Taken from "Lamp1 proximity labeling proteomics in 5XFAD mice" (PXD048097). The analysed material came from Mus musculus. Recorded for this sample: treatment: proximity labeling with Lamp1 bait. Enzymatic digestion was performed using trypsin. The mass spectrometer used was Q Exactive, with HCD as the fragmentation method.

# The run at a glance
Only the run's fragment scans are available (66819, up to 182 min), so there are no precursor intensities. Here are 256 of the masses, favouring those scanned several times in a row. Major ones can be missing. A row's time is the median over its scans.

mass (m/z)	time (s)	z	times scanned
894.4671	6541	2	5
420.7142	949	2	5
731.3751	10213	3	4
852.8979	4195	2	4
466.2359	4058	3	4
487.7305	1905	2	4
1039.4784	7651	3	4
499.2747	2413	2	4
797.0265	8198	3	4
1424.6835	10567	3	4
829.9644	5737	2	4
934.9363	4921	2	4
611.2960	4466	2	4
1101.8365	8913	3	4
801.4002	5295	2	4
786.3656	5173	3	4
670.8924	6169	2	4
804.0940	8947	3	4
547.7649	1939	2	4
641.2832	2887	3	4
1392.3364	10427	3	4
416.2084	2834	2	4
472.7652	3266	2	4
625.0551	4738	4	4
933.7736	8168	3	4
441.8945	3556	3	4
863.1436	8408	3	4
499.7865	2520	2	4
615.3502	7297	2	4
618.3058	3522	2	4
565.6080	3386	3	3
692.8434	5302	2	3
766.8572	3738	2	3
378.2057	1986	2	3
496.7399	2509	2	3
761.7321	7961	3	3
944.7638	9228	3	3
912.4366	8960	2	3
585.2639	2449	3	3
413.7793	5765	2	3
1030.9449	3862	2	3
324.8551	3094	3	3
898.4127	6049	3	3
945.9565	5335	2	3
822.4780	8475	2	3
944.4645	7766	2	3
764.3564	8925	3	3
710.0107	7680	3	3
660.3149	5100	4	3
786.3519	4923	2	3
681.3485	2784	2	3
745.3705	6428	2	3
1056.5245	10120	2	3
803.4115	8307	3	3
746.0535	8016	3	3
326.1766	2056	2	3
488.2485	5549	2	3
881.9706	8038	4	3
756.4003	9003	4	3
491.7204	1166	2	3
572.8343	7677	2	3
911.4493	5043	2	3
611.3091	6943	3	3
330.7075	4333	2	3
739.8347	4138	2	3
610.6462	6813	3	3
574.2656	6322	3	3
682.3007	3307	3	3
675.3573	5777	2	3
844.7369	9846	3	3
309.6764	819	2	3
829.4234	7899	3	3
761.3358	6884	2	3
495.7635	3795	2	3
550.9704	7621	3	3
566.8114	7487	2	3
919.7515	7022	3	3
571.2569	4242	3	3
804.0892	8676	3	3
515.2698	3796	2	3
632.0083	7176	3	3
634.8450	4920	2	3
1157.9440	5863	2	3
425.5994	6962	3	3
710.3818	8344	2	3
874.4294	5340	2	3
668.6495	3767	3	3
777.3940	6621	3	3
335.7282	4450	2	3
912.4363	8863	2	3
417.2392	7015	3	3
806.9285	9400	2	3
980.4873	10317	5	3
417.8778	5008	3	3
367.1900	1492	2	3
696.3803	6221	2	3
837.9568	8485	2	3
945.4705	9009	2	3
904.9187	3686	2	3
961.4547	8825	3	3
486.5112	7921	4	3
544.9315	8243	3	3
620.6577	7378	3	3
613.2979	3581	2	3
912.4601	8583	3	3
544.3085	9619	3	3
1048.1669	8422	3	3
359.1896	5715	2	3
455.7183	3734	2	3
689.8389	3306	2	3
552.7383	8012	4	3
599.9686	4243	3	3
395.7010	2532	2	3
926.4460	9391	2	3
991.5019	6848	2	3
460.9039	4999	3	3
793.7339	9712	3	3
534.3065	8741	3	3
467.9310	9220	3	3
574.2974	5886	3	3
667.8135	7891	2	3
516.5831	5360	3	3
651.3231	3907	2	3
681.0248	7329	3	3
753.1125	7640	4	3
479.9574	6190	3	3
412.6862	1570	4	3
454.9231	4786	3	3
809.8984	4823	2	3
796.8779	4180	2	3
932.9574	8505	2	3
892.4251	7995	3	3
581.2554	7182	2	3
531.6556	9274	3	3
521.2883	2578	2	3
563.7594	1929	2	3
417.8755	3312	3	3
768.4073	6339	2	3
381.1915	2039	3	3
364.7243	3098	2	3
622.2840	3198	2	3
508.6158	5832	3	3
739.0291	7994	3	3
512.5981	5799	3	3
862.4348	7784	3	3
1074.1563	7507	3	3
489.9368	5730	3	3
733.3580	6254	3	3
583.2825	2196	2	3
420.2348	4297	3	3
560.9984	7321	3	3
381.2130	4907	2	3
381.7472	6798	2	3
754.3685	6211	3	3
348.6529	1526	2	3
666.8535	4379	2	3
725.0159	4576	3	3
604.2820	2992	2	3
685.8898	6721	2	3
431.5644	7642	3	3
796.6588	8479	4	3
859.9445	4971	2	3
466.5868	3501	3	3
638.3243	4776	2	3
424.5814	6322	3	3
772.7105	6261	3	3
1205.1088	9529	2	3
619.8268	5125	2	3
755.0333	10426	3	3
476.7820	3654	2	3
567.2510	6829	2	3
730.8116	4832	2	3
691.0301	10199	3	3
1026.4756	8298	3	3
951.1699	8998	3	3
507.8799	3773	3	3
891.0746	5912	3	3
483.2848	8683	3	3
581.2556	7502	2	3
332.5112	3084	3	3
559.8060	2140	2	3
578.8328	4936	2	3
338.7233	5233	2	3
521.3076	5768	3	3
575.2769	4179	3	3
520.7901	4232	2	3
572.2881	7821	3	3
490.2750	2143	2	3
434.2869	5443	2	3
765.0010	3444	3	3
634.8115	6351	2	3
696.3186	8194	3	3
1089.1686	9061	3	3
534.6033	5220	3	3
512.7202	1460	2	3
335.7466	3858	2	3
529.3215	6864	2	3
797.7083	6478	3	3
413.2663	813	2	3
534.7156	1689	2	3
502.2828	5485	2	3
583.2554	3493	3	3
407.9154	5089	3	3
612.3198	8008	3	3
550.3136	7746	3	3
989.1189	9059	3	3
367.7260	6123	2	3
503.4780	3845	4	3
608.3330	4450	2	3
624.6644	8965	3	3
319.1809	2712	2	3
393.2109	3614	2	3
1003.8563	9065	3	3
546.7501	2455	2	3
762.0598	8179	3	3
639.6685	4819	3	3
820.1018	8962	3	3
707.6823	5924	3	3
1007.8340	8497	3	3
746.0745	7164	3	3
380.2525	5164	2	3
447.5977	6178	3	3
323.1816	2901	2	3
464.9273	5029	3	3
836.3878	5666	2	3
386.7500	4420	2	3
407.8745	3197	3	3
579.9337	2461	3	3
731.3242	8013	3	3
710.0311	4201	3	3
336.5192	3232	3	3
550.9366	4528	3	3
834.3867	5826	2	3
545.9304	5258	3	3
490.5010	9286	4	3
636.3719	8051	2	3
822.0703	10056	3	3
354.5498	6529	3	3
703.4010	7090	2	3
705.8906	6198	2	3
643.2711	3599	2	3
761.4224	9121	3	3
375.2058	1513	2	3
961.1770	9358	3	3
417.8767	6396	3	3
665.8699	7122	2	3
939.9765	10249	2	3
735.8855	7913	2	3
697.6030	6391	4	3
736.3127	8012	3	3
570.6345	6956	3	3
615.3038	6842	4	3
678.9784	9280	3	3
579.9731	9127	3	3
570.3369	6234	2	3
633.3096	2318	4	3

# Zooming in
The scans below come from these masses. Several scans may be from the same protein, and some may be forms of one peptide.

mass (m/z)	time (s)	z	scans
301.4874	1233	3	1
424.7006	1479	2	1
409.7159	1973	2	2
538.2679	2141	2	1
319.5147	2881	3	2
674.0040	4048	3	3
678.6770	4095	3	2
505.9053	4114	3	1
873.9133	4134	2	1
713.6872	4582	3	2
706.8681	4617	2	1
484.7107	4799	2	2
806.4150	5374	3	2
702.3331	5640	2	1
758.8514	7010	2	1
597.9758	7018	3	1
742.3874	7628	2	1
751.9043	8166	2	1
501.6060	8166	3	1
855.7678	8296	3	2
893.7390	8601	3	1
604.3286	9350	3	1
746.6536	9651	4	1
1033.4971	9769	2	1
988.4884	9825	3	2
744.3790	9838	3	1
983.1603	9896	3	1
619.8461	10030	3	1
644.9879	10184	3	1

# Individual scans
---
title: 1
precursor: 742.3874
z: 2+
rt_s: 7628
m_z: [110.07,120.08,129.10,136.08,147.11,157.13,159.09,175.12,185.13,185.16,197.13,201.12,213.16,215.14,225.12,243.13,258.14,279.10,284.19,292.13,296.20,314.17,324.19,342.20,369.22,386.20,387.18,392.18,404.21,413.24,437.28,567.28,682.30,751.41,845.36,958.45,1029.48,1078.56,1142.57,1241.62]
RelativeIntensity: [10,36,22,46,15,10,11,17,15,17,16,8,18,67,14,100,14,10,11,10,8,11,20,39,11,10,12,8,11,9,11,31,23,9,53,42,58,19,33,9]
Labelled peaks: 147.11 is y1 +K | 404.21 is y3 +QE | 567.28 is y4 +Y | 682.30 is y5 +D | 845.36 is y6 +Y | 958.45 is y7 +L | 1029.48 is y8 +A | 1142.57 is y9 +L | 243.13 is b2 +EL | 342.20 is b3 +V | 129.10 is y1-18 | 258.14 is y2-18 | 386.20 is y3-18 | 387.18 is y3-17 | 225.12 is b2-18 | 324.19 is b3-18 | 437.28 is b4-18 | 215.14 is a2 | 157.13 is internal LA-28 | 185.13 is internal LA | 185.16 is internal LV-28 | 213.16 is internal LV | 279.10 is internal YD | 284.19 is internal VLA | 292.13 is internal YQ | 392.18 is internal LYD | 136.08 is Y immonium
Sequences that fit:
* ELVLALYDYQEK (secure, 99%)
From: Spectrin alpha chain, non-erythrocytic 1 (Sptan1, P16546)

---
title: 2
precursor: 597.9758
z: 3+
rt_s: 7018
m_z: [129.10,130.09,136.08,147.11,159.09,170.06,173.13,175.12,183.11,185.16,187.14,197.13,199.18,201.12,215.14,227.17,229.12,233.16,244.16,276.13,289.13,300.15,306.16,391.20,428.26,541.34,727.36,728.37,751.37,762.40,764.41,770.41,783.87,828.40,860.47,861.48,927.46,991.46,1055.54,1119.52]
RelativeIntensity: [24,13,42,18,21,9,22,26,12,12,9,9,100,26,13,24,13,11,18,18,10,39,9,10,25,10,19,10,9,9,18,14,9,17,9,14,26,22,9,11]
Labelled peaks: 147.11 is y1 +K | 244.16 is y2 +P | 391.20 is y3 +M[+15.9949] | 727.36 is y6 +AQH | 828.40 is y7 +T | 991.46 is y8 +Y | 1119.52 is y9 +Q | 227.17 is b2 +II | 129.10 is y1-18 | 130.09 is y1-17 | 764.41 is y7-64 | 927.46 is y8-64 | 199.18 is a2 | 300.15 is internal IAD | 136.08 is Y immonium
Sequences that fit:
* IIADIFQYTAQHM[+15.9949]PK (secure, 99%)
From: Methylmalonyl-CoA mutase, mitochondrial (Mmut, P16332)

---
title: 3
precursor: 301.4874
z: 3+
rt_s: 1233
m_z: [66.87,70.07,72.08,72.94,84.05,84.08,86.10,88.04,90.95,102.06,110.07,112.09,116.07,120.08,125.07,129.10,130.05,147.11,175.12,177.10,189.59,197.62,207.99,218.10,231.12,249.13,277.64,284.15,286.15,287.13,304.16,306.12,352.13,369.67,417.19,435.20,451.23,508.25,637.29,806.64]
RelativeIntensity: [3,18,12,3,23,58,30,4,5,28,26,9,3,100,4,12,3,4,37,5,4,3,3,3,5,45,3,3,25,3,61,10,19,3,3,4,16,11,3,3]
Labelled peaks: 175.12 is y1 +R | 304.16 is y2 +E | 451.23 is y3 +F | 508.25 is y4 +G | 637.29 is y5 +E | 286.15 is y2-18 | 287.13 is y2-17 | 249.13 is b2-17 | 125.07 is b2-17^2+ | 189.59 is b3-17^2+ | 435.20 is b4-17 | 218.10 is b4-17^2+ | 84.05 is E-18 immonium | 84.08 is K-17 immonium | 102.06 is E immonium | 110.07 is H immonium | 112.09 is R-17 immonium | 120.08 is F immonium
Sequences that fit:
* KHEGFER (secure, 99%)
From: Spectrin alpha chain, non-erythrocytic 1 (Sptan1, P16546)

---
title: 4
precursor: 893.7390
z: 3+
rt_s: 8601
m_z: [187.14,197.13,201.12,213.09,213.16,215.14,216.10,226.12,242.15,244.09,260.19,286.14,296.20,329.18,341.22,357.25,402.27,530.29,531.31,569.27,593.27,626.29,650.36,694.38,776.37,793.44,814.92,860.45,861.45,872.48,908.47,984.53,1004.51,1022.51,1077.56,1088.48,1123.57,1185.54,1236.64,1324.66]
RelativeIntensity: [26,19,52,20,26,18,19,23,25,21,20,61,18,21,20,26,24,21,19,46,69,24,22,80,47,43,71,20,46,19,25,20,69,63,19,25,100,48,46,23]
Labelled peaks: 260.19 is y2 +LK | 402.27 is y4 +AA | 531.31 is y5 +E | 694.38 is y6 +Y | 793.44 is y7 +V | 908.47 is y8 +D | 1022.51 is y9 +N | 1123.57 is y10 +T | 1236.64 is y11 +L | 286.14 is b3 +VAD | 569.27 is b5 +PW | 626.29 is b6 +G | 1004.51 is y9-18 | 187.14 is internal LT-28 | 197.13 is internal LT-18 | 201.12 is internal SL | 213.09 is internal DP | 215.14 is internal LT | 216.10 is internal TN | 329.18 is internal LTN
Sequences that fit:
* VADPWGGSYM[+15.9949]M[+15.9949]ESLTNDVYEAALK (secure, 99%)
From: Methylmalonyl-CoA mutase, mitochondrial (Mmut, P16332)

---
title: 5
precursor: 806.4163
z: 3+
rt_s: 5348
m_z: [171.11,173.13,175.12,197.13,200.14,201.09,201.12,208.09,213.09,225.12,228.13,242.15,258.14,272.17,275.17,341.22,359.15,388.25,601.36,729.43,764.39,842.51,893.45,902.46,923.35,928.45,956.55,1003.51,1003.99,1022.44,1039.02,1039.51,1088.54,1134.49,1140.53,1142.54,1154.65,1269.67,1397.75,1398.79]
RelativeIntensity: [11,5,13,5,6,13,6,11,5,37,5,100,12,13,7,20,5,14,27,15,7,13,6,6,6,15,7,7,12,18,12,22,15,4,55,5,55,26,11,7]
Labelled peaks: 275.17 is y2 +QK | 388.25 is y3 +L | 601.36 is y5 +GK[+27.9949] | 729.43 is y6 +Q | 842.51 is y7 +L | 956.55 is y8 +N | 1154.65 is y10 +PT | 1269.67 is y11 +D | 1397.75 is y12 +K | 902.46 is y15^2+ +ENY | 1039.02 is y18^2+ +ASD | 1088.54 is y19^2+ +V | 242.15 is b2 +LQ | 341.22 is b3 +V | 258.14 is y2-17 | 893.45 is y15-18^2+ | 225.12 is b2-17 | 928.45 is b17-18^2+ | 171.11 is internal VA | 200.14 is internal QV-28 | 213.09 is internal DP | 228.13 is internal QV | 1039.51 is y18^2+ 13C
Sequences that fit:
* LQVASDENYKDPTNLQGK[+27.9949]LQK (probable, 90%)
From: Spectrin alpha chain, non-erythrocytic 1 (Sptan1, P16546)

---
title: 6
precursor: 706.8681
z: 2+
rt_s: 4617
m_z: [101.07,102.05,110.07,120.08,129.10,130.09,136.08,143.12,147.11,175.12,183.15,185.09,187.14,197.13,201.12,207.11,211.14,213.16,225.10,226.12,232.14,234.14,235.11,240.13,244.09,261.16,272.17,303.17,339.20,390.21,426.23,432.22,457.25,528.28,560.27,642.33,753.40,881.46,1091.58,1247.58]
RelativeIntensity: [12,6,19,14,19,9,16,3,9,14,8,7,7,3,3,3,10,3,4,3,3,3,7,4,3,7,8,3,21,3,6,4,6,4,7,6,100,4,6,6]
Labelled peaks: 175.12 is y1 +R | 232.14 is y2 +G | 457.25 is y4 +PQ | 528.28 is y5 +A | 753.40 is y8 +PGA | 881.46 is y9 +Q | 1091.58 is y11 +PL | 235.11 is b2 +SF | 642.33 is b6-18 | 207.11 is a2 | 183.15 is internal PL-28 | 185.09 is internal SP | 211.14 is internal PL | 226.12 is internal QP | 240.13 is internal AAP | 339.20 is internal PLQ | 426.23 is internal SPLQ | 101.07 is Q immonium | 120.08 is F immonium
Sequences that fit:
* SFSPLQPGAAPQGR (secure, 99%)
From: Autophagy-related protein 9A (Atg9a, Q68FE2)

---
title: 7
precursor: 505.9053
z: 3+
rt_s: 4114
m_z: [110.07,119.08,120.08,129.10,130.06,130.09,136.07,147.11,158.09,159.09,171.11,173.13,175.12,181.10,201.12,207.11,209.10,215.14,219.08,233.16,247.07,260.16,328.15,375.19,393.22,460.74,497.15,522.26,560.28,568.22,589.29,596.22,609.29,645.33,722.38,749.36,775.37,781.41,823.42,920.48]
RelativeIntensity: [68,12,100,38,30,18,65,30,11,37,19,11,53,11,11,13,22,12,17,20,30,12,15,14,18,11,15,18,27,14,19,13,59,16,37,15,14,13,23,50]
Labelled peaks: 175.12 is y1 +R | 393.22 is y3 +AF | 522.26 is y4 +E | 609.29 is y5 +S | 722.38 is y6 +L | 823.42 is y7 +T | 920.48 is y8 +P | 460.74 is y8^2+ | 596.22 is b5 | 158.09 is y1-17 | 568.22 is a5 | 173.13 is internal LS-28 | 201.12 is internal LS | 209.10 is internal HA | 215.14 is internal TL | 497.15 is internal C[+47.9847]HAH | 110.07 is H immonium | 120.08 is F immonium
Sequences that fit:
* VC[+47.9847]HAHPTLSEAFR (probable, 85%)
From: Dihydrolipoyl dehydrogenase, mitochondrial (Dld, O08749)

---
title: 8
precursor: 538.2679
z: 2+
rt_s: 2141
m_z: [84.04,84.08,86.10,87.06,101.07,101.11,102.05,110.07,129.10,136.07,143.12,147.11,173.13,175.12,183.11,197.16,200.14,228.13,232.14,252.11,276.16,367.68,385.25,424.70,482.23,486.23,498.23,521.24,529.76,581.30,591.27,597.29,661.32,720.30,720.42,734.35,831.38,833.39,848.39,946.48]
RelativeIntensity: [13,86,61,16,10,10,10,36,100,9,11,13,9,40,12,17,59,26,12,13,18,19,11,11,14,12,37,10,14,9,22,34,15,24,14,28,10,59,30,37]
Labelled peaks: 175.12 is y1 +R | 232.14 is y2 +G | 482.23 is y4 +SY | 581.30 is y5 +V | 734.35 is y6 +H[+15.9949] | 367.68 is y6^2+ | 848.39 is y7 +N | 424.70 is y7^2+ | 228.13 is b2 +NL | 87.06 is a1 | 200.14 is a2 | 86.10 is L/I immonium | 110.07 is H immonium | 136.07 is Y immonium
Sequences that fit:
* NLNH[+15.9949]VSYGR (uncertain, 50%)
From: Glutamate dehydrogenase 1, mitochondrial (Glud1, P26443), if the peptide is right

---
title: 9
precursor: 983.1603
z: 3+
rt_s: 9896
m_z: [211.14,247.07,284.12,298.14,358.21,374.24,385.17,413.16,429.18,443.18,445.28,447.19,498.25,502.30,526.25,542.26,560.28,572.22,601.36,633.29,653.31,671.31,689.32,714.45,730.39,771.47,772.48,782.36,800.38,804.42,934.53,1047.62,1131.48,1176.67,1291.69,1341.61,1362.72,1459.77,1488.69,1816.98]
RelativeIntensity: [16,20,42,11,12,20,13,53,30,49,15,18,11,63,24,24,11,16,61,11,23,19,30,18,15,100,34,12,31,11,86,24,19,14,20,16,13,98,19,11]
Labelled peaks: 374.24 is y3 +NLK | 445.28 is y4 +A | 502.30 is y5 +G | 601.36 is y6 +V | 714.45 is y7 +I | 771.47 is y8 +G | 934.53 is y9 +Y | 1047.62 is y10 +L | 1176.67 is y11 +E | 1291.69 is y12 +D | 1362.72 is y13 +A | 1459.77 is y14 +P | 730.39 is y14^2+ | 1816.98 is y17 +PLF | 247.07 is b2 +MD | 447.19 is b4 +VT | 689.32 is b6 +IE | 1131.48 is b10 | 1341.61 is b12 +PL | 1488.69 is b13 +F | 429.18 is b4-18 | 542.26 is b5-18 | 671.31 is b6-18 | 211.14 is internal PL | 284.12 is internal PAD | 358.21 is internal PLF | 413.16 is internal PADE | 443.18 is internal EPSE | 526.25 is internal PADEL | 653.31 is internal PSEEPL
Sequences that fit:
* MDVTIEPSEEPLFPADELYGIVGANLK (secure, 99%)
From: Methylcrotonoyl-CoA carboxylase beta chain, mitochondrial (Mccc2, Q3ULD5)

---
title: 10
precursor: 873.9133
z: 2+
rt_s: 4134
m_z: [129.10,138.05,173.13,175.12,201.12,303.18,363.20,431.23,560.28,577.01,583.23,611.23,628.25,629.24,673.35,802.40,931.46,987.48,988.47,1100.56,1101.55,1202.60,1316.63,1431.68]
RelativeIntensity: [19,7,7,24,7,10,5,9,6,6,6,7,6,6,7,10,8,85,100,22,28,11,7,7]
Labelled peaks: 175.12 is y1 +R | 303.18 is y2 +Q | 431.23 is y3 +Q | 673.35 is y5 +EI | 802.40 is y6 +E | 931.46 is y7 +Q[+0.9840] | 988.47 is y8 +G | 1101.55 is y9 +I | 1202.60 is y10 +T | 1316.63 is y11 +N | 1431.68 is y12 +D | 201.12 is b2 +LS | 628.25 is b6-18 | 629.24 is b6-17 | 173.13 is a2
Sequences that fit:
* LSDDNTIGQ[+0.9840]EEIQQR (probable, 85%)
* LSDDN[+0.9840]TIGQEEIQQR (outside chance, 10%)
From: Spectrin alpha chain, non-erythrocytic 1 (Sptan1, P16546)

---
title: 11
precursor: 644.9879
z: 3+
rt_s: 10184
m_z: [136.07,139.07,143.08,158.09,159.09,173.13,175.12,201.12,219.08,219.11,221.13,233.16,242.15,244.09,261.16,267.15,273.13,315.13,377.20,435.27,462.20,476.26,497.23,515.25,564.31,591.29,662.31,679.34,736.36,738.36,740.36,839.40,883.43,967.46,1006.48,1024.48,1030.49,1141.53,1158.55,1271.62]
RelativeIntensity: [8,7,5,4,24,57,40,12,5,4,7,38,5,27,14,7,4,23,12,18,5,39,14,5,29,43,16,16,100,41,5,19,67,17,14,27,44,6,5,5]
Labelled peaks: 175.12 is y1 +R | 435.27 is y3 +FL | 564.31 is y4 +E | 679.34 is y5 +D | 736.36 is y6 +G | 883.43 is y7 +F | 1030.49 is y8 +F | 1158.55 is y9 +Q | 1271.62 is y10 +L | 201.12 is b2 +SI | 515.25 is b5 +DQA | 662.31 is b6 +F | 158.09 is y1-17 | 1141.53 is y9-17 | 497.23 is b5-18 | 173.13 is a2 | 219.11 is internal AF | 242.15 is internal LQ | 244.09 is internal DQ | 315.13 is internal DQA | 462.20 is internal DQAF
Sequences that fit:
* SIDQAFLQFFGDEFLR (secure, 99%)
From: Protein SCAI (Scai, Q8C8N2)
Probably co-isolated: LFSMENWGGATFDVAMR (3+, m/z 644.63): 261.16 is b2 | 377.20 is y3 | 476.26 is y4 | 591.29 is y5 | 738.36 is y6 | 839.40 is y7 | 967.46 is y9 | 1024.48 is y10

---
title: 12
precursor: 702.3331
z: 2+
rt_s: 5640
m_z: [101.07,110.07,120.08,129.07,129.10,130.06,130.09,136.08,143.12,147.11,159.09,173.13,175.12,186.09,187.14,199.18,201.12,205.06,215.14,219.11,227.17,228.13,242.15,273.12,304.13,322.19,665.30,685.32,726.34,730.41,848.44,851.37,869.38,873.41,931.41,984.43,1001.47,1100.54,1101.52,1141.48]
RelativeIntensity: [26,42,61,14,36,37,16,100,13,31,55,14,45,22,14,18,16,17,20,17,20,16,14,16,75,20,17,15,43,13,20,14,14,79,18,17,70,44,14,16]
Labelled peaks: 175.12 is y1 +R | 322.19 is y2 +F | 726.34 is y6 | 873.41 is y7 +F | 1001.47 is y8 +Q | 1100.54 is y9 +V | 304.13 is b3 +VGM[+15.9949] | 984.43 is y8-17 | 129.10 is a2 | 205.06 is internal GM[+15.9949] | 228.13 is internal VQ | 101.07 is Q immonium | 120.08 is F immonium
Sequences that fit:
* VGM[+15.9949]VQFSTSEFR (secure, 99%)
From: Glutamate receptor 2 (Gria2, P23819)

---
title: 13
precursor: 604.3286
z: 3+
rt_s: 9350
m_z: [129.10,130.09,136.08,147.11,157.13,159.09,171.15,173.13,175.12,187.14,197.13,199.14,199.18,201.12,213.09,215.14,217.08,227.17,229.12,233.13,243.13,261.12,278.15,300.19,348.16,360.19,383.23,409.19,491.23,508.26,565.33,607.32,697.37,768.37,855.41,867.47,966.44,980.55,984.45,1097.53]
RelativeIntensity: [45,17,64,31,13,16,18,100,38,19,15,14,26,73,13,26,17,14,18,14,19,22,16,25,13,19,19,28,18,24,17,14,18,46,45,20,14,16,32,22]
Labelled peaks: 147.11 is y1 +K | 278.15 is y2 +M | 409.19 is y3 +M | 508.26 is y4 +V | 768.37 is y6 +PY | 855.41 is y7 +S | 984.45 is y8 +E | 1097.53 is y9 +L | 201.12 is b2 +TV | 300.19 is b3 +V | 129.10 is y1-18 | 130.09 is y1-17 | 261.12 is y2-17 | 491.23 is y4-17 | 966.44 is y8-18 | 173.13 is a2 | 171.15 is internal VV-28 | 187.14 is internal TI-28 | 197.13 is internal TI-18 | 199.14 is internal VV | 199.18 is internal IL-28 | 215.14 is internal TI | 217.08 is internal ES | 227.17 is internal IL | 243.13 is internal LE | 348.16 is internal SPY | 360.19 is internal PYV | 136.08 is Y immonium
Sequences that fit:
* TVVVTTILESPYVMMK (secure, 99%)
From: Glutamate receptor 2 (Gria2, P23819)

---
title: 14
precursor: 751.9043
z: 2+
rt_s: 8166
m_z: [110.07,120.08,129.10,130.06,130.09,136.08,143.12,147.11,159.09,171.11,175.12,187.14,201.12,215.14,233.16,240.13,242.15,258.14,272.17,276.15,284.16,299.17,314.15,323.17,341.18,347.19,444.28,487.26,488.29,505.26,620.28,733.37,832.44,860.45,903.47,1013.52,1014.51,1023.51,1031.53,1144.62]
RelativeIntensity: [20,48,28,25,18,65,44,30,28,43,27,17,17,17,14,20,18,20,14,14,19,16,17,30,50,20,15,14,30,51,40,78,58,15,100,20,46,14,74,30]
Labelled peaks: 147.11 is y1 +K | 276.15 is y2 +E | 347.19 is y3 +A | 505.26 is y5 +SA | 620.28 is y6 +D | 733.37 is y7 +L | 832.44 is y8 +V | 903.47 is y9 +A | 1031.53 is y10 +Q | 1144.62 is y11 +L | 171.11 is b2 +GL | 258.14 is b3 +S | 129.10 is y1-18 | 130.09 is y1-17 | 1013.52 is y10-18 | 1014.51 is y10-17 | 240.13 is b3-18 | 341.18 is b4-18 | 143.12 is a2 | 187.14 is internal TL-28 | 201.12 is internal LS | 215.14 is internal TL | 242.15 is internal LQ | 299.17 is internal QAV
Sequences that fit:
* GLSTLQAVLDSAAEK (secure, 99%)
From: Glutamate receptor 2 (Gria2, P23819)

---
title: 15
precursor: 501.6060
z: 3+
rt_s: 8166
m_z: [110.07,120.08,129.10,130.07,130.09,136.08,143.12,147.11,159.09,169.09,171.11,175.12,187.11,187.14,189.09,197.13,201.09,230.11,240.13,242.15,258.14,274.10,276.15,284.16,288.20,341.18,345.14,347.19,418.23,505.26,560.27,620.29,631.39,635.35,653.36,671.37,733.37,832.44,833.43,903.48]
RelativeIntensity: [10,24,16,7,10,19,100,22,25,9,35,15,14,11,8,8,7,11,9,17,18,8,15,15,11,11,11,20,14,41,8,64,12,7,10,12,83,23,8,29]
The same neutral mass as scan 14, at another charge and at about the same time. The peaks in common include that scan's y1, y2, y3, y5, y6, y7, y8 and y9.
Labelled peaks: 147.11 is y1 +K | 276.15 is y2 +E | 347.19 is y3 +A | 418.23 is y4 +A | 505.26 is y5 +S | 620.29 is y6 +D | 733.37 is y7 +L | 832.44 is y8 +V | 903.48 is y9 +A | 171.11 is b2 +GL | 258.14 is b3 +S | 671.37 is b7 | 129.10 is y1-18 | 130.09 is y1-17 | 240.13 is b3-18 | 341.18 is b4-18 | 653.36 is b7-18 | 143.12 is a2 | 189.09 is internal ST | 201.09 is internal AE | 230.11 is internal SAA | 242.15 is internal LQ | 274.10 is internal DSA | 345.14 is internal DSAA
Sequences that fit:
* GLSTLQAVLDSAAEK (secure, 99%)
From: Glutamate receptor 2 (Gria2, P23819)

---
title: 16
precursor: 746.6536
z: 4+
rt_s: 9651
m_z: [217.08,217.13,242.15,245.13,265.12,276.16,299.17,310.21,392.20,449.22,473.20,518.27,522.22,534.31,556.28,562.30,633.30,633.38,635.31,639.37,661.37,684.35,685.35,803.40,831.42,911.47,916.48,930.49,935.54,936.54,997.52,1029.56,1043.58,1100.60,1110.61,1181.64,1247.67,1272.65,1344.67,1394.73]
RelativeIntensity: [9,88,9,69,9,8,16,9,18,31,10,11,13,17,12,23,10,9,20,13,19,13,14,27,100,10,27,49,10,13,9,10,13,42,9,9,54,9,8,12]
Labelled peaks: 518.27 is y4 | 633.30 is y5 +D | 803.40 is y7 +AV | 916.48 is y8 +I | 1029.56 is y9 +L | 1272.65 is y11 +DQ | 1100.60 is y20^2+ | 299.17 is b3 +AIN | 1110.61 is b10 | 1181.64 is b11 +A
Sequences that fit:
* AINVQEEK[+14.0157]IAALQAFADQLIAVDHYAK (outside chance, 30%)
From: Spectrin alpha chain, non-erythrocytic 1 (Sptan1, P16546), if the peptide is right

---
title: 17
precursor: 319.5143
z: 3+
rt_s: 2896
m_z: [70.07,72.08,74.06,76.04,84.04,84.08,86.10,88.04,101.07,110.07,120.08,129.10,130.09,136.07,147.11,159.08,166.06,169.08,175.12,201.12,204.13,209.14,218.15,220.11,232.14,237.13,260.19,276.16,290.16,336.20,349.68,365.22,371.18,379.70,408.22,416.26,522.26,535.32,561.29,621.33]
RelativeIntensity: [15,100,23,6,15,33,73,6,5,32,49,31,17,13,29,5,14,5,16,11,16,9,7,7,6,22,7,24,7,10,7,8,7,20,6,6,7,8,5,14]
Labelled peaks: 147.11 is y1 +K | 74.06 is y1^2+ | 204.13 is y2 +G | 408.22 is y4 +GF | 522.26 is y5 +N | 621.33 is y6 +V | 379.70 is y7^2+ +H | 336.20 is b3 +VVH | 129.10 is y1-18 | 130.09 is y1-17 | 371.18 is y7-17^2+ | 209.14 is internal VH-28 | 237.13 is internal VH | 72.08 is V immonium | 84.08 is K-17 immonium | 110.07 is H immonium | 120.08 is F immonium
Sequences that fit:
* VVHVNGFGK (secure, 99%)
From: Dihydrolipoyl dehydrogenase, mitochondrial (Dld, O08749)

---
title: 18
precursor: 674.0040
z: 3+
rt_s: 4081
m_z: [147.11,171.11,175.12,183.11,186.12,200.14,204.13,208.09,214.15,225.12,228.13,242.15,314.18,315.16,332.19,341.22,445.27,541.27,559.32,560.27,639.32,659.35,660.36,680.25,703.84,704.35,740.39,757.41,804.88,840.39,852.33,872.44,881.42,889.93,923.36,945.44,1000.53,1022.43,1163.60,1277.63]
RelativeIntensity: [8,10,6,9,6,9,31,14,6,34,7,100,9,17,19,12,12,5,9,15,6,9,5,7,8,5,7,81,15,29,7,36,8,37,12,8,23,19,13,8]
Relative to scan 5, the neutral mass is about 397.24 Da lighter. Shared peaks include scan 5's b2 and b3. Moved by the same mass: that scan's y6 to 332.19 (y3 here), y7 to 445.27 (y4 here), y8 to 559.32 (y5 here), y10 to 757.41 (y7 here), y11 to 872.44 (y8 here).
Labelled peaks: 147.11 is y1 +K | 204.13 is y2 +G | 332.19 is y3 +Q | 445.27 is y4 +L | 559.32 is y5 +N | 660.36 is y6 +T | 757.41 is y7 +P | 872.44 is y8 +D | 1000.53 is y9 +K | 1163.60 is y10 +Y | 1277.63 is y11 +N | 639.32 is y11^2+ | 703.84 is y12^2+ +E | 804.88 is y14^2+ +SD | 840.39 is y15^2+ +A | 889.93 is y16^2+ +V | 242.15 is b2 +LQ | 341.22 is b3 +V | 186.12 is y2-18 | 314.18 is y3-18 | 315.16 is y3-17 | 740.39 is y7-17 | 945.44 is y17-17^2+ | 225.12 is b2-17 | 214.15 is a2 | 171.11 is internal VA | 200.14 is internal QV-28 | 228.13 is internal QV
Sequences that fit:
* LQVASDENYKDPTNLQGK (secure, 99%)
From: Spectrin alpha chain, non-erythrocytic 1 (Sptan1, P16546)

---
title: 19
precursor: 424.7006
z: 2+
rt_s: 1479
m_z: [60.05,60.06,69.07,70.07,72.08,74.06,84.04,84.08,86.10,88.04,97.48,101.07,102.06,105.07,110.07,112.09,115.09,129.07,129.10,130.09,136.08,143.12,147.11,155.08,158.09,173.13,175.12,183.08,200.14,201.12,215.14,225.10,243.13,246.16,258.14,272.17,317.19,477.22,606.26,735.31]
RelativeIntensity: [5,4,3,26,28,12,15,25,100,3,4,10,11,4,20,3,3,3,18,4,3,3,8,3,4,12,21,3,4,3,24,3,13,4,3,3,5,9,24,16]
Labelled peaks: 175.12 is y1 +R | 246.16 is y2 +A | 317.19 is y3 +A | 477.22 is y4 +C[+57.0215] | 606.26 is y5 +E | 735.31 is y6 +E | 243.13 is b2 +IE | 158.09 is y1-17 | 215.14 is a2 | 84.04 is E-18 immonium | 86.10 is L/I immonium | 102.06 is E immonium | 112.09 is R-17 immonium
Sequences that fit:
* IEEC[+57.0215]AAR (secure, 99%)
From: Methylmalonyl-CoA mutase, mitochondrial (Mmut, P16332)

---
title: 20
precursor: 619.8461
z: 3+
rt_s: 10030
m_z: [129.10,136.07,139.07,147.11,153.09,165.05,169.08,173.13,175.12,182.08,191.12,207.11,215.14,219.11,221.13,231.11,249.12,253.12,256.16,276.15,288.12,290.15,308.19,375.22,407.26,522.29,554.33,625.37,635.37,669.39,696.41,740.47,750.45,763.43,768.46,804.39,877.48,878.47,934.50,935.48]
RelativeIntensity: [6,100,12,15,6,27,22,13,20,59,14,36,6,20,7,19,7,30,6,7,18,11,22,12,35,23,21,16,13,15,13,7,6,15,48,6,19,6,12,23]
Labelled peaks: -
Sequences that fit: not identified
Some peaks fit a peptide that may have been co-isolated: AYSEALAAFGNGALFVEK (3+, m/z 619.98): 147.11 is y1 | 276.15 is y2 | 375.22 is y3 | 522.29 is y4 | 635.37 is y5 | 763.43 is y7 | 877.48 is y8 | 934.50 is y9

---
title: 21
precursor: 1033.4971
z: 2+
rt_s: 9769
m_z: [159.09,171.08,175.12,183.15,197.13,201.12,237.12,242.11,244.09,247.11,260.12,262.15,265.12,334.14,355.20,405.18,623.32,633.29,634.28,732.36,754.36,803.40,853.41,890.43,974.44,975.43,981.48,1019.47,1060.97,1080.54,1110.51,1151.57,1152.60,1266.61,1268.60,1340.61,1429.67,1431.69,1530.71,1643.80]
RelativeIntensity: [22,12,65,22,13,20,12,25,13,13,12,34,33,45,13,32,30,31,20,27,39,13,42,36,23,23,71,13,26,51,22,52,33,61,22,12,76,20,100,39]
Labelled peaks: 175.12 is y1 +R | 623.32 is y5 | 754.36 is y6 +M | 853.41 is y7 +V | 981.48 is y8 +Q | 1080.54 is y9 +V | 1151.57 is y10 +A | 1266.61 is y11 +D | 1429.67 is y12 +Y | 1530.71 is y13 +T | 1643.80 is y14 +L | 265.12 is b2 +YT | 247.11 is b2-18 | 334.14 is b3-18 | 405.18 is b4-18 | 237.12 is a2 | 242.11 is internal TSA-18 | 260.12 is internal TSA
Sequences that fit:
* YTSALTYDAVQVMTEAFR (secure, 99%)
From: Glutamate receptor 2 (Gria2, P23819)

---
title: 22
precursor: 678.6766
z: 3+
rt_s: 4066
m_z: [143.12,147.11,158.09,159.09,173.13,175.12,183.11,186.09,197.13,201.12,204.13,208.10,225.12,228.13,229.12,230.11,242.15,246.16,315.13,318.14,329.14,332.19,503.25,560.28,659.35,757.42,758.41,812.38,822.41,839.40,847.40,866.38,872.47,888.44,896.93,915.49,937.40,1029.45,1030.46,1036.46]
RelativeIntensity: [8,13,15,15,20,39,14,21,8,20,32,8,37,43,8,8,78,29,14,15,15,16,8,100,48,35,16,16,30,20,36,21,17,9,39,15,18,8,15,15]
Labelled peaks: 147.11 is y1 +K | 204.13 is y2 +G | 332.19 is y3 +Q | 757.42 is y7 | 847.40 is y15^2+ | 896.93 is y16^2+ +V | 242.15 is b2 +LQ | 225.12 is b2-17
Sequences that fit:
* LQVASDENYK[+14.0157]DPTNLQGK (outside chance, 25%)
* LQVASDENYKD[+14.0157]PTNLQGK (outside chance, 5%)
From: Spectrin alpha chain, non-erythrocytic 1 (Sptan1, P16546), if the peptide is right

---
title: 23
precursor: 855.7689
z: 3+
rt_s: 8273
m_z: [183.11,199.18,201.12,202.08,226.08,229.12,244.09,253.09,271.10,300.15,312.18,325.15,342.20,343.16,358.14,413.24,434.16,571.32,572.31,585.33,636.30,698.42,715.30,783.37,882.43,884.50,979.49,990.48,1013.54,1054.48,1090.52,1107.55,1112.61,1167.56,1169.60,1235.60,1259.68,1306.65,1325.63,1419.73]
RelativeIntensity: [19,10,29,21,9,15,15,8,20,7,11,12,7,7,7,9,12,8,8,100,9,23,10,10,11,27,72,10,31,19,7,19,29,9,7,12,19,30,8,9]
Labelled peaks: -
Sequences that fit: none found

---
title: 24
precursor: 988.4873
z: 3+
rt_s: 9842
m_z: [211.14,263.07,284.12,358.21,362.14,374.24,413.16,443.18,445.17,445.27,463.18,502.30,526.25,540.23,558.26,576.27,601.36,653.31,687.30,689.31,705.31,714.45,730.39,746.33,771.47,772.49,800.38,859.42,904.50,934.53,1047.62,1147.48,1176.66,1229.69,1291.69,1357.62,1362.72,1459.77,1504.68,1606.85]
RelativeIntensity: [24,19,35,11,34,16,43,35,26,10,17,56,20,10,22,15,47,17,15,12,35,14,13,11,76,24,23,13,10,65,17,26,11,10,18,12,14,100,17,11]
Relative to scan 9, this peptide measures about 15.98 Da heavier. Shared peaks include scan 9's y8, y9, y10, y11, y12, y13, y14 and y14^2+. Shifted by that mass: that scan's b6 to 705.31, b10 to 1147.48, b12 to 1357.62, b13 to 1504.68.
Labelled peaks: 374.24 is y3 +NLK | 445.27 is y4 +A | 502.30 is y5 +G | 601.36 is y6 +V | 714.45 is y7 +I | 771.47 is y8 +G | 934.53 is y9 +Y | 1047.62 is y10 +L | 1176.66 is y11 +E | 1291.69 is y12 +D | 1362.72 is y13 +A | 1459.77 is y14 +P | 730.39 is y14^2+ | 1606.85 is y15 +F | 263.07 is b2 +M[+15.9949]D | 362.14 is b3 +V | 463.18 is b4 +T | 576.27 is b5 +I | 705.31 is b6 +E | 1147.48 is b10 | 1357.62 is b12 +PL | 1504.68 is b13 +F | 445.17 is b4-18 | 558.26 is b5-18 | 687.30 is b6-18 | 211.14 is internal PL | 284.12 is internal PAD | 358.21 is internal PLF | 413.16 is internal PADE | 443.18 is internal EPSE | 526.25 is internal PADEL | 540.23 is internal PSEEP | 653.31 is internal PSEEPL | 689.31 is internal PADELY
Sequences that fit:
* M[+15.9949]DVTIEPSEEPLFPADELYGIVGANLK (secure, 99%)
From: Methylcrotonoyl-CoA carboxylase beta chain, mitochondrial (Mccc2, Q3ULD5)

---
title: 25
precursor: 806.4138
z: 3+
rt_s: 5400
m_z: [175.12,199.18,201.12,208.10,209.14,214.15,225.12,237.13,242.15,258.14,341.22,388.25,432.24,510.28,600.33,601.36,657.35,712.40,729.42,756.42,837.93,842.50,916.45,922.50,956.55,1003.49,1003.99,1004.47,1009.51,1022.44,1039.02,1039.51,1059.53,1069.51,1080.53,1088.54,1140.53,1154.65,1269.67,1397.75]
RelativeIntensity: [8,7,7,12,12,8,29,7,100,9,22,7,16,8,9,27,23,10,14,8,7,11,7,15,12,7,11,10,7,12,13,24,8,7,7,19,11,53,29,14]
Same precursor as scan 5. Recurring here: that scan's y6, y7, y8, y10, y11, y12, y18^2+ and y19^2+.
Labelled peaks: 388.25 is y3 +LQK | 601.36 is y5 +GK[+27.9949] | 729.42 is y6 +Q | 842.50 is y7 +L | 956.55 is y8 +N | 1154.65 is y10 +PT | 1269.67 is y11 +D | 1397.75 is y12 +K | 1003.49 is y17^2+ | 1039.02 is y18^2+ +A | 1088.54 is y19^2+ +V | 242.15 is b2 +LQ | 341.22 is b3 +V | 258.14 is y2-17 | 712.40 is y6-17 | 225.12 is b2-17 | 214.15 is a2 | 1003.99 is y17^2+ 13C | 1039.51 is y18^2+ 13C
Sequences that fit:
* LQVASDENYKDPTNLQGK[+27.9949]LQK (probable, 90%)
From: Spectrin alpha chain, non-erythrocytic 1 (Sptan1, P16546)

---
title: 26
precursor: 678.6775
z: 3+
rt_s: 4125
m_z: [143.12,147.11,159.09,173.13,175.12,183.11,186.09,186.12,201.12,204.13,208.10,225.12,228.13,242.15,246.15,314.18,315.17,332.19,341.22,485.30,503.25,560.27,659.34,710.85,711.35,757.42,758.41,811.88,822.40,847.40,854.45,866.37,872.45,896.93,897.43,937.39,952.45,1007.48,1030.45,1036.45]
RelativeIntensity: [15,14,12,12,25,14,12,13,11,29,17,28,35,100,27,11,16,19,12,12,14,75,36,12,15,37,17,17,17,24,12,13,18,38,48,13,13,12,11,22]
Relative to scan 18, the neutral mass is about 14.02 Da heavier. Recurring here: that scan's b2, b3, y1, y2, y3, y7 and y8. Shifted by that mass, divided by the ion's charge: that scan's y12^2+ to 710.85, y14^2+ to 811.88, y15^2+ to 847.40, y16^2+ to 896.93.
Labelled peaks: 147.11 is y1 +K | 204.13 is y2 +G | 332.19 is y3 +Q | 757.42 is y7 | 872.45 is y8 +D | 710.85 is y12^2+ | 811.88 is y14^2+ +SD | 847.40 is y15^2+ +A | 896.93 is y16^2+ +V | 242.15 is b2 +LQ | 341.22 is b3 +V | 186.12 is y2-18 | 314.18 is y3-18 | 315.17 is y3-17 | 952.45 is y17-17^2+ | 225.12 is b2-17 | 186.09 is internal QG | 228.13 is internal QV | 711.35 is y12^2+ 13C | 897.43 is y16^2+ 13C
Sequences that fit:
* LQVASDENYK[+14.0157]DPTNLQGK (favoured, 70%)
* LQVASDE[+14.0157]NYKDPTNLQGK (outside chance, 10%)
From: Spectrin alpha chain, non-erythrocytic 1 (Sptan1, P16546)

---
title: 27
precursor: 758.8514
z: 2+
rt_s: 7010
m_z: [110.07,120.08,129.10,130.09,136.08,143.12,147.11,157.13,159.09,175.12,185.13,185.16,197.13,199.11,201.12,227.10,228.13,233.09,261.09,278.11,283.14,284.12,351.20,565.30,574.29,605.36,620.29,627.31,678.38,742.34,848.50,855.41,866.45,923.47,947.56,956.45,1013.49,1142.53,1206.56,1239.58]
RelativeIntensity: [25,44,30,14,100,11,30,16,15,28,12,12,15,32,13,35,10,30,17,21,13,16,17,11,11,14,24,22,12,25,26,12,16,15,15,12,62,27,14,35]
Labelled peaks: 147.11 is y1 +K | 351.20 is y3 +GF | 627.31 is y5 +FE | 742.34 is y6 +D | 855.41 is y7 +I | 1013.49 is y9 +GT | 1142.53 is y10 +E | 1239.58 is y11 +P | 620.29 is y11^2+ | 278.11 is b2 +YN | 129.10 is y1-18 | 130.09 is y1-17 | 261.09 is b2-17 | 199.11 is internal PE-28 | 227.10 is internal PE | 284.12 is internal PEG | 120.08 is F immonium | 136.08 is Y immonium
Sequences that fit:
* YNPEGTIDFEGFK (secure, 99%)
From: a variant or close relative of Diacylglycerol kinase beta (Dgkb, Q6NS52)

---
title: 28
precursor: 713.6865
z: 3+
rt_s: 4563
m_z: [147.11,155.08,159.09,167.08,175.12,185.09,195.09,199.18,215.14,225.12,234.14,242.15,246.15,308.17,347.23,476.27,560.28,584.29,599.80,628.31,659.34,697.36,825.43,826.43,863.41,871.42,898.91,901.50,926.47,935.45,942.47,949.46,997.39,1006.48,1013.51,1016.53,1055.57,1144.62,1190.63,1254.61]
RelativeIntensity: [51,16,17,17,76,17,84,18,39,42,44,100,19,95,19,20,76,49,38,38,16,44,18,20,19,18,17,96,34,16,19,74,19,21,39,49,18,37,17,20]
Labelled peaks: 147.11 is y1 +K | 234.14 is y2 +S | 347.23 is y3 +L | 476.27 is y4 +Q[+0.9840] | 901.50 is y8 | 1016.53 is y9 +D | 1144.62 is y10 +K | 863.41 is y15^2+ | 949.46 is y17^2+ +TA | 242.15 is b2 +LQ | 225.12 is b2-17
Sequences that fit:
* LQTASDESYKDPTNIQ[+0.9840]LSK (probable, 90%)
* LQTASDESYKDPTN[+0.9840]IQLSK (outside chance, 5%)
From: a variant or close relative of Spectrin alpha chain, non-erythrocytic 1 (Sptan1, P16546)

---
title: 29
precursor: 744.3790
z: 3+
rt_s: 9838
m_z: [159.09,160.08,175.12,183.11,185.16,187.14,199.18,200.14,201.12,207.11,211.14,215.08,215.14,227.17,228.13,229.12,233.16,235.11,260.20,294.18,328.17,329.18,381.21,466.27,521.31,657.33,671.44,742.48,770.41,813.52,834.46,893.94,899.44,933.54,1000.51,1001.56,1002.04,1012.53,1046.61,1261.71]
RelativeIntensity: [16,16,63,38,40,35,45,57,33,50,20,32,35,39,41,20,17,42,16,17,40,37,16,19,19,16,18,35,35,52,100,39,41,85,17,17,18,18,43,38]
Labelled peaks: 260.20 is y2 +LK | 187.14 is y3^2+ +L | 671.44 is y6 +IQG | 742.48 is y7 +A | 813.52 is y8 +A | 893.94 is y17^2+ | 215.08 is b2-18 | 328.17 is b3-18
Sequences that fit:
* MTLVASEDYGDTLAAIQGLLK plus a sodium ion in place of a proton (+21.982 Da), site not determined (uncertain, 40%)
From: Spectrin alpha chain, non-erythrocytic 1 (Sptan1, P16546), if the peptide is right

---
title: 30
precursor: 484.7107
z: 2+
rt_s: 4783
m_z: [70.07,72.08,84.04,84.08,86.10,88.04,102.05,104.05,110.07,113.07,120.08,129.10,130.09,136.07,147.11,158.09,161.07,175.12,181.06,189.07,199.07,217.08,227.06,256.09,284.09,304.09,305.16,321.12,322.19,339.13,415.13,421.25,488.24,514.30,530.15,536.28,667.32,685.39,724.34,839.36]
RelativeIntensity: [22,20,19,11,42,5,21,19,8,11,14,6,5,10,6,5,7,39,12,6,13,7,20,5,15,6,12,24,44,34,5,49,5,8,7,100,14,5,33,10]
Labelled peaks: -
Sequences that fit: not identified

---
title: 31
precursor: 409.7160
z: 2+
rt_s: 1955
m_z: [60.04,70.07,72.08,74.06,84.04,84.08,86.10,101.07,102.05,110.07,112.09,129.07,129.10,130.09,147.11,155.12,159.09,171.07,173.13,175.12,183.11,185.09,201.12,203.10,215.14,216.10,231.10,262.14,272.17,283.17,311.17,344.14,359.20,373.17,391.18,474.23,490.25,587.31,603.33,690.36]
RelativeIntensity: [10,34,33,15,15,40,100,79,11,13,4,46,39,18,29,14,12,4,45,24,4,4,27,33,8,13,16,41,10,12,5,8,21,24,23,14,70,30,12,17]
Labelled peaks: 147.11 is y1 +K | 262.14 is y2 +D | 391.18 is y3 +E | 490.25 is y4 +V | 603.33 is y5 +I | 690.36 is y6 +S | 129.07 is b2 +GA | 216.10 is b3 +S | 129.10 is y1-18 | 130.09 is y1-17 | 373.17 is y3-18 | 311.17 is b4-18 | 101.07 is a2 | 173.13 is internal SI-28 | 183.11 is internal SI-18 | 201.12 is internal SI | 344.14 is internal VED | 60.04 is S immonium | 72.08 is V immonium | 84.04 is E-18 immonium | 84.08 is K-17 immonium | 86.10 is L/I immonium | 102.05 is E immonium
Sequences that fit:
* GASIVEDK (secure, 99%)
From: Glutamate dehydrogenase 1, mitochondrial (Glud1, P26443)

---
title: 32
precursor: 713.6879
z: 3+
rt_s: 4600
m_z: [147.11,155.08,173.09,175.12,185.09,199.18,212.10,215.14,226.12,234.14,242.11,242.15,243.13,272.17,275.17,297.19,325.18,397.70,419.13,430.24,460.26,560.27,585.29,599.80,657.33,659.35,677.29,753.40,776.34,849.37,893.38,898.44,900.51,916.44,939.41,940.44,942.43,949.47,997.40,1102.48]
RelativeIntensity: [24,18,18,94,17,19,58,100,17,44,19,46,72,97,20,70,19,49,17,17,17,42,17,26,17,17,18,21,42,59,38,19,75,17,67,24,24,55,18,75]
Labelled peaks: 147.11 is y1 +K | 234.14 is y2 +S | 900.51 is y8 | 898.44 is y16^2+ | 242.15 is b2 +LQ | 940.44 is y17-17^2+ | 325.18 is b3-18
Sequences that fit:
* LQTASDESYKDPTNIQLSK as its M+1 isotope (uncertain, 50%)
* LQ[+0.9840]TASDESYKDPTNIQLSK (outside chance, 30%)
From: a variant or close relative of Spectrin alpha chain, non-erythrocytic 1 (Sptan1, P16546), if the peptide is right

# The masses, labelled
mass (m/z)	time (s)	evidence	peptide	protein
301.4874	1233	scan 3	KHEGFER	Sptan1
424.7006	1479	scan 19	IEEC[+57.0215]AAR	Mmut
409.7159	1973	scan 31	GASIVEDK	Glud1
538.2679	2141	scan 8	NLNH[+15.9949]VSYGR (uncertain)	Glud1, if the peptide is right
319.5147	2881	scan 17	VVHVNGFGK	Dld
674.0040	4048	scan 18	LQVASDENYKDPTNLQGK	Sptan1
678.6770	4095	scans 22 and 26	LQVASDENYK[+14.0157]DPTNLQGK (site uncertain)	Sptan1
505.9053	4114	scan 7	VC[+47.9847]HAHPTLSEAFR	Dld
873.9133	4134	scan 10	LSDDNTIGQ[+0.9840]EEIQQR (site uncertain)	Sptan1
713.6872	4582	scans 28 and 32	LQTASDESYKDPTNIQ[+0.9840]LSK (site uncertain)	a variant or close relative of Sptan1
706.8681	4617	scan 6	SFSPLQPGAAPQGR	Atg9a
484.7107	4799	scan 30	no label	-
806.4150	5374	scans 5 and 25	LQVASDENYKDPTNLQGK[+27.9949]LQK	Sptan1
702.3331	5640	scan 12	VGM[+15.9949]VQFSTSEFR	Gria2
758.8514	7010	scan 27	YNPEGTIDFEGFK	a variant or close relative of Dgkb
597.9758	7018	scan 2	IIADIFQYTAQHM[+15.9949]PK	Mmut
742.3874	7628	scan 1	ELVLALYDYQEK	Sptan1
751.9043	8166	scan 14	GLSTLQAVLDSAAEK	Gria2
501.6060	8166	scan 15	GLSTLQAVLDSAAEK	Gria2
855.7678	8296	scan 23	no label	-
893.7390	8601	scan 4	VADPWGGSYM[+15.9949]M[+15.9949]ESLTNDVYEAALK	Mmut
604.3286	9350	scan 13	TVVVTTILESPYVMMK	Gria2
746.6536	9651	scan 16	AINVQEEK[+14.0157]IAALQAFADQLIAVDHYAK (only a guess)	Sptan1, if the peptide is right
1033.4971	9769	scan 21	YTSALTYDAVQVMTEAFR	Gria2
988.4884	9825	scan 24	M[+15.9949]DVTIEPSEEPLFPADELYGIVGANLK	Mccc2
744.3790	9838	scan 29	MTLVASEDYGDTLAAIQGLLK plus a sodium ion in place of a proton (+21.982 Da), site not determined (only a guess)	Sptan1, if the peptide is right
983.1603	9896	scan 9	MDVTIEPSEEPLFPADELYGIVGANLK	Mccc2
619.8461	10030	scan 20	no label	-
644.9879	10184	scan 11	SIDQAFLQFFGDEFLR	Scai

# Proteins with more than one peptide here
- Scans 1, 3, 5, 10, 18, 25, 26 and 28: 6 peptides of Spectrin alpha chain, non-erythrocytic 1 (Sptan1, P16546) or of its close relatives. Scans 16, 22, 29 and 32 may belong here too.
- Scans 2, 4 and 19: 3 peptides of Methylmalonyl-CoA mutase, mitochondrial (Mmut, P16332). These scans cover residues 239-253, 419-442 and 466-472 of its 748 residues.
- Scans 7 and 17: 2 peptides of Dihydrolipoyl dehydrogenase, mitochondrial (Dld, O08749). These scans cover residues 147-155 and 483-495 of its 509 residues.
- Scans 12, 13, 14, 15 and 21: 4 peptides of Glutamate receptor 2 (Gria2, P23819). These scans cover residues 46-57, 157-171, 295-312 and 415-430 of its 883 residues.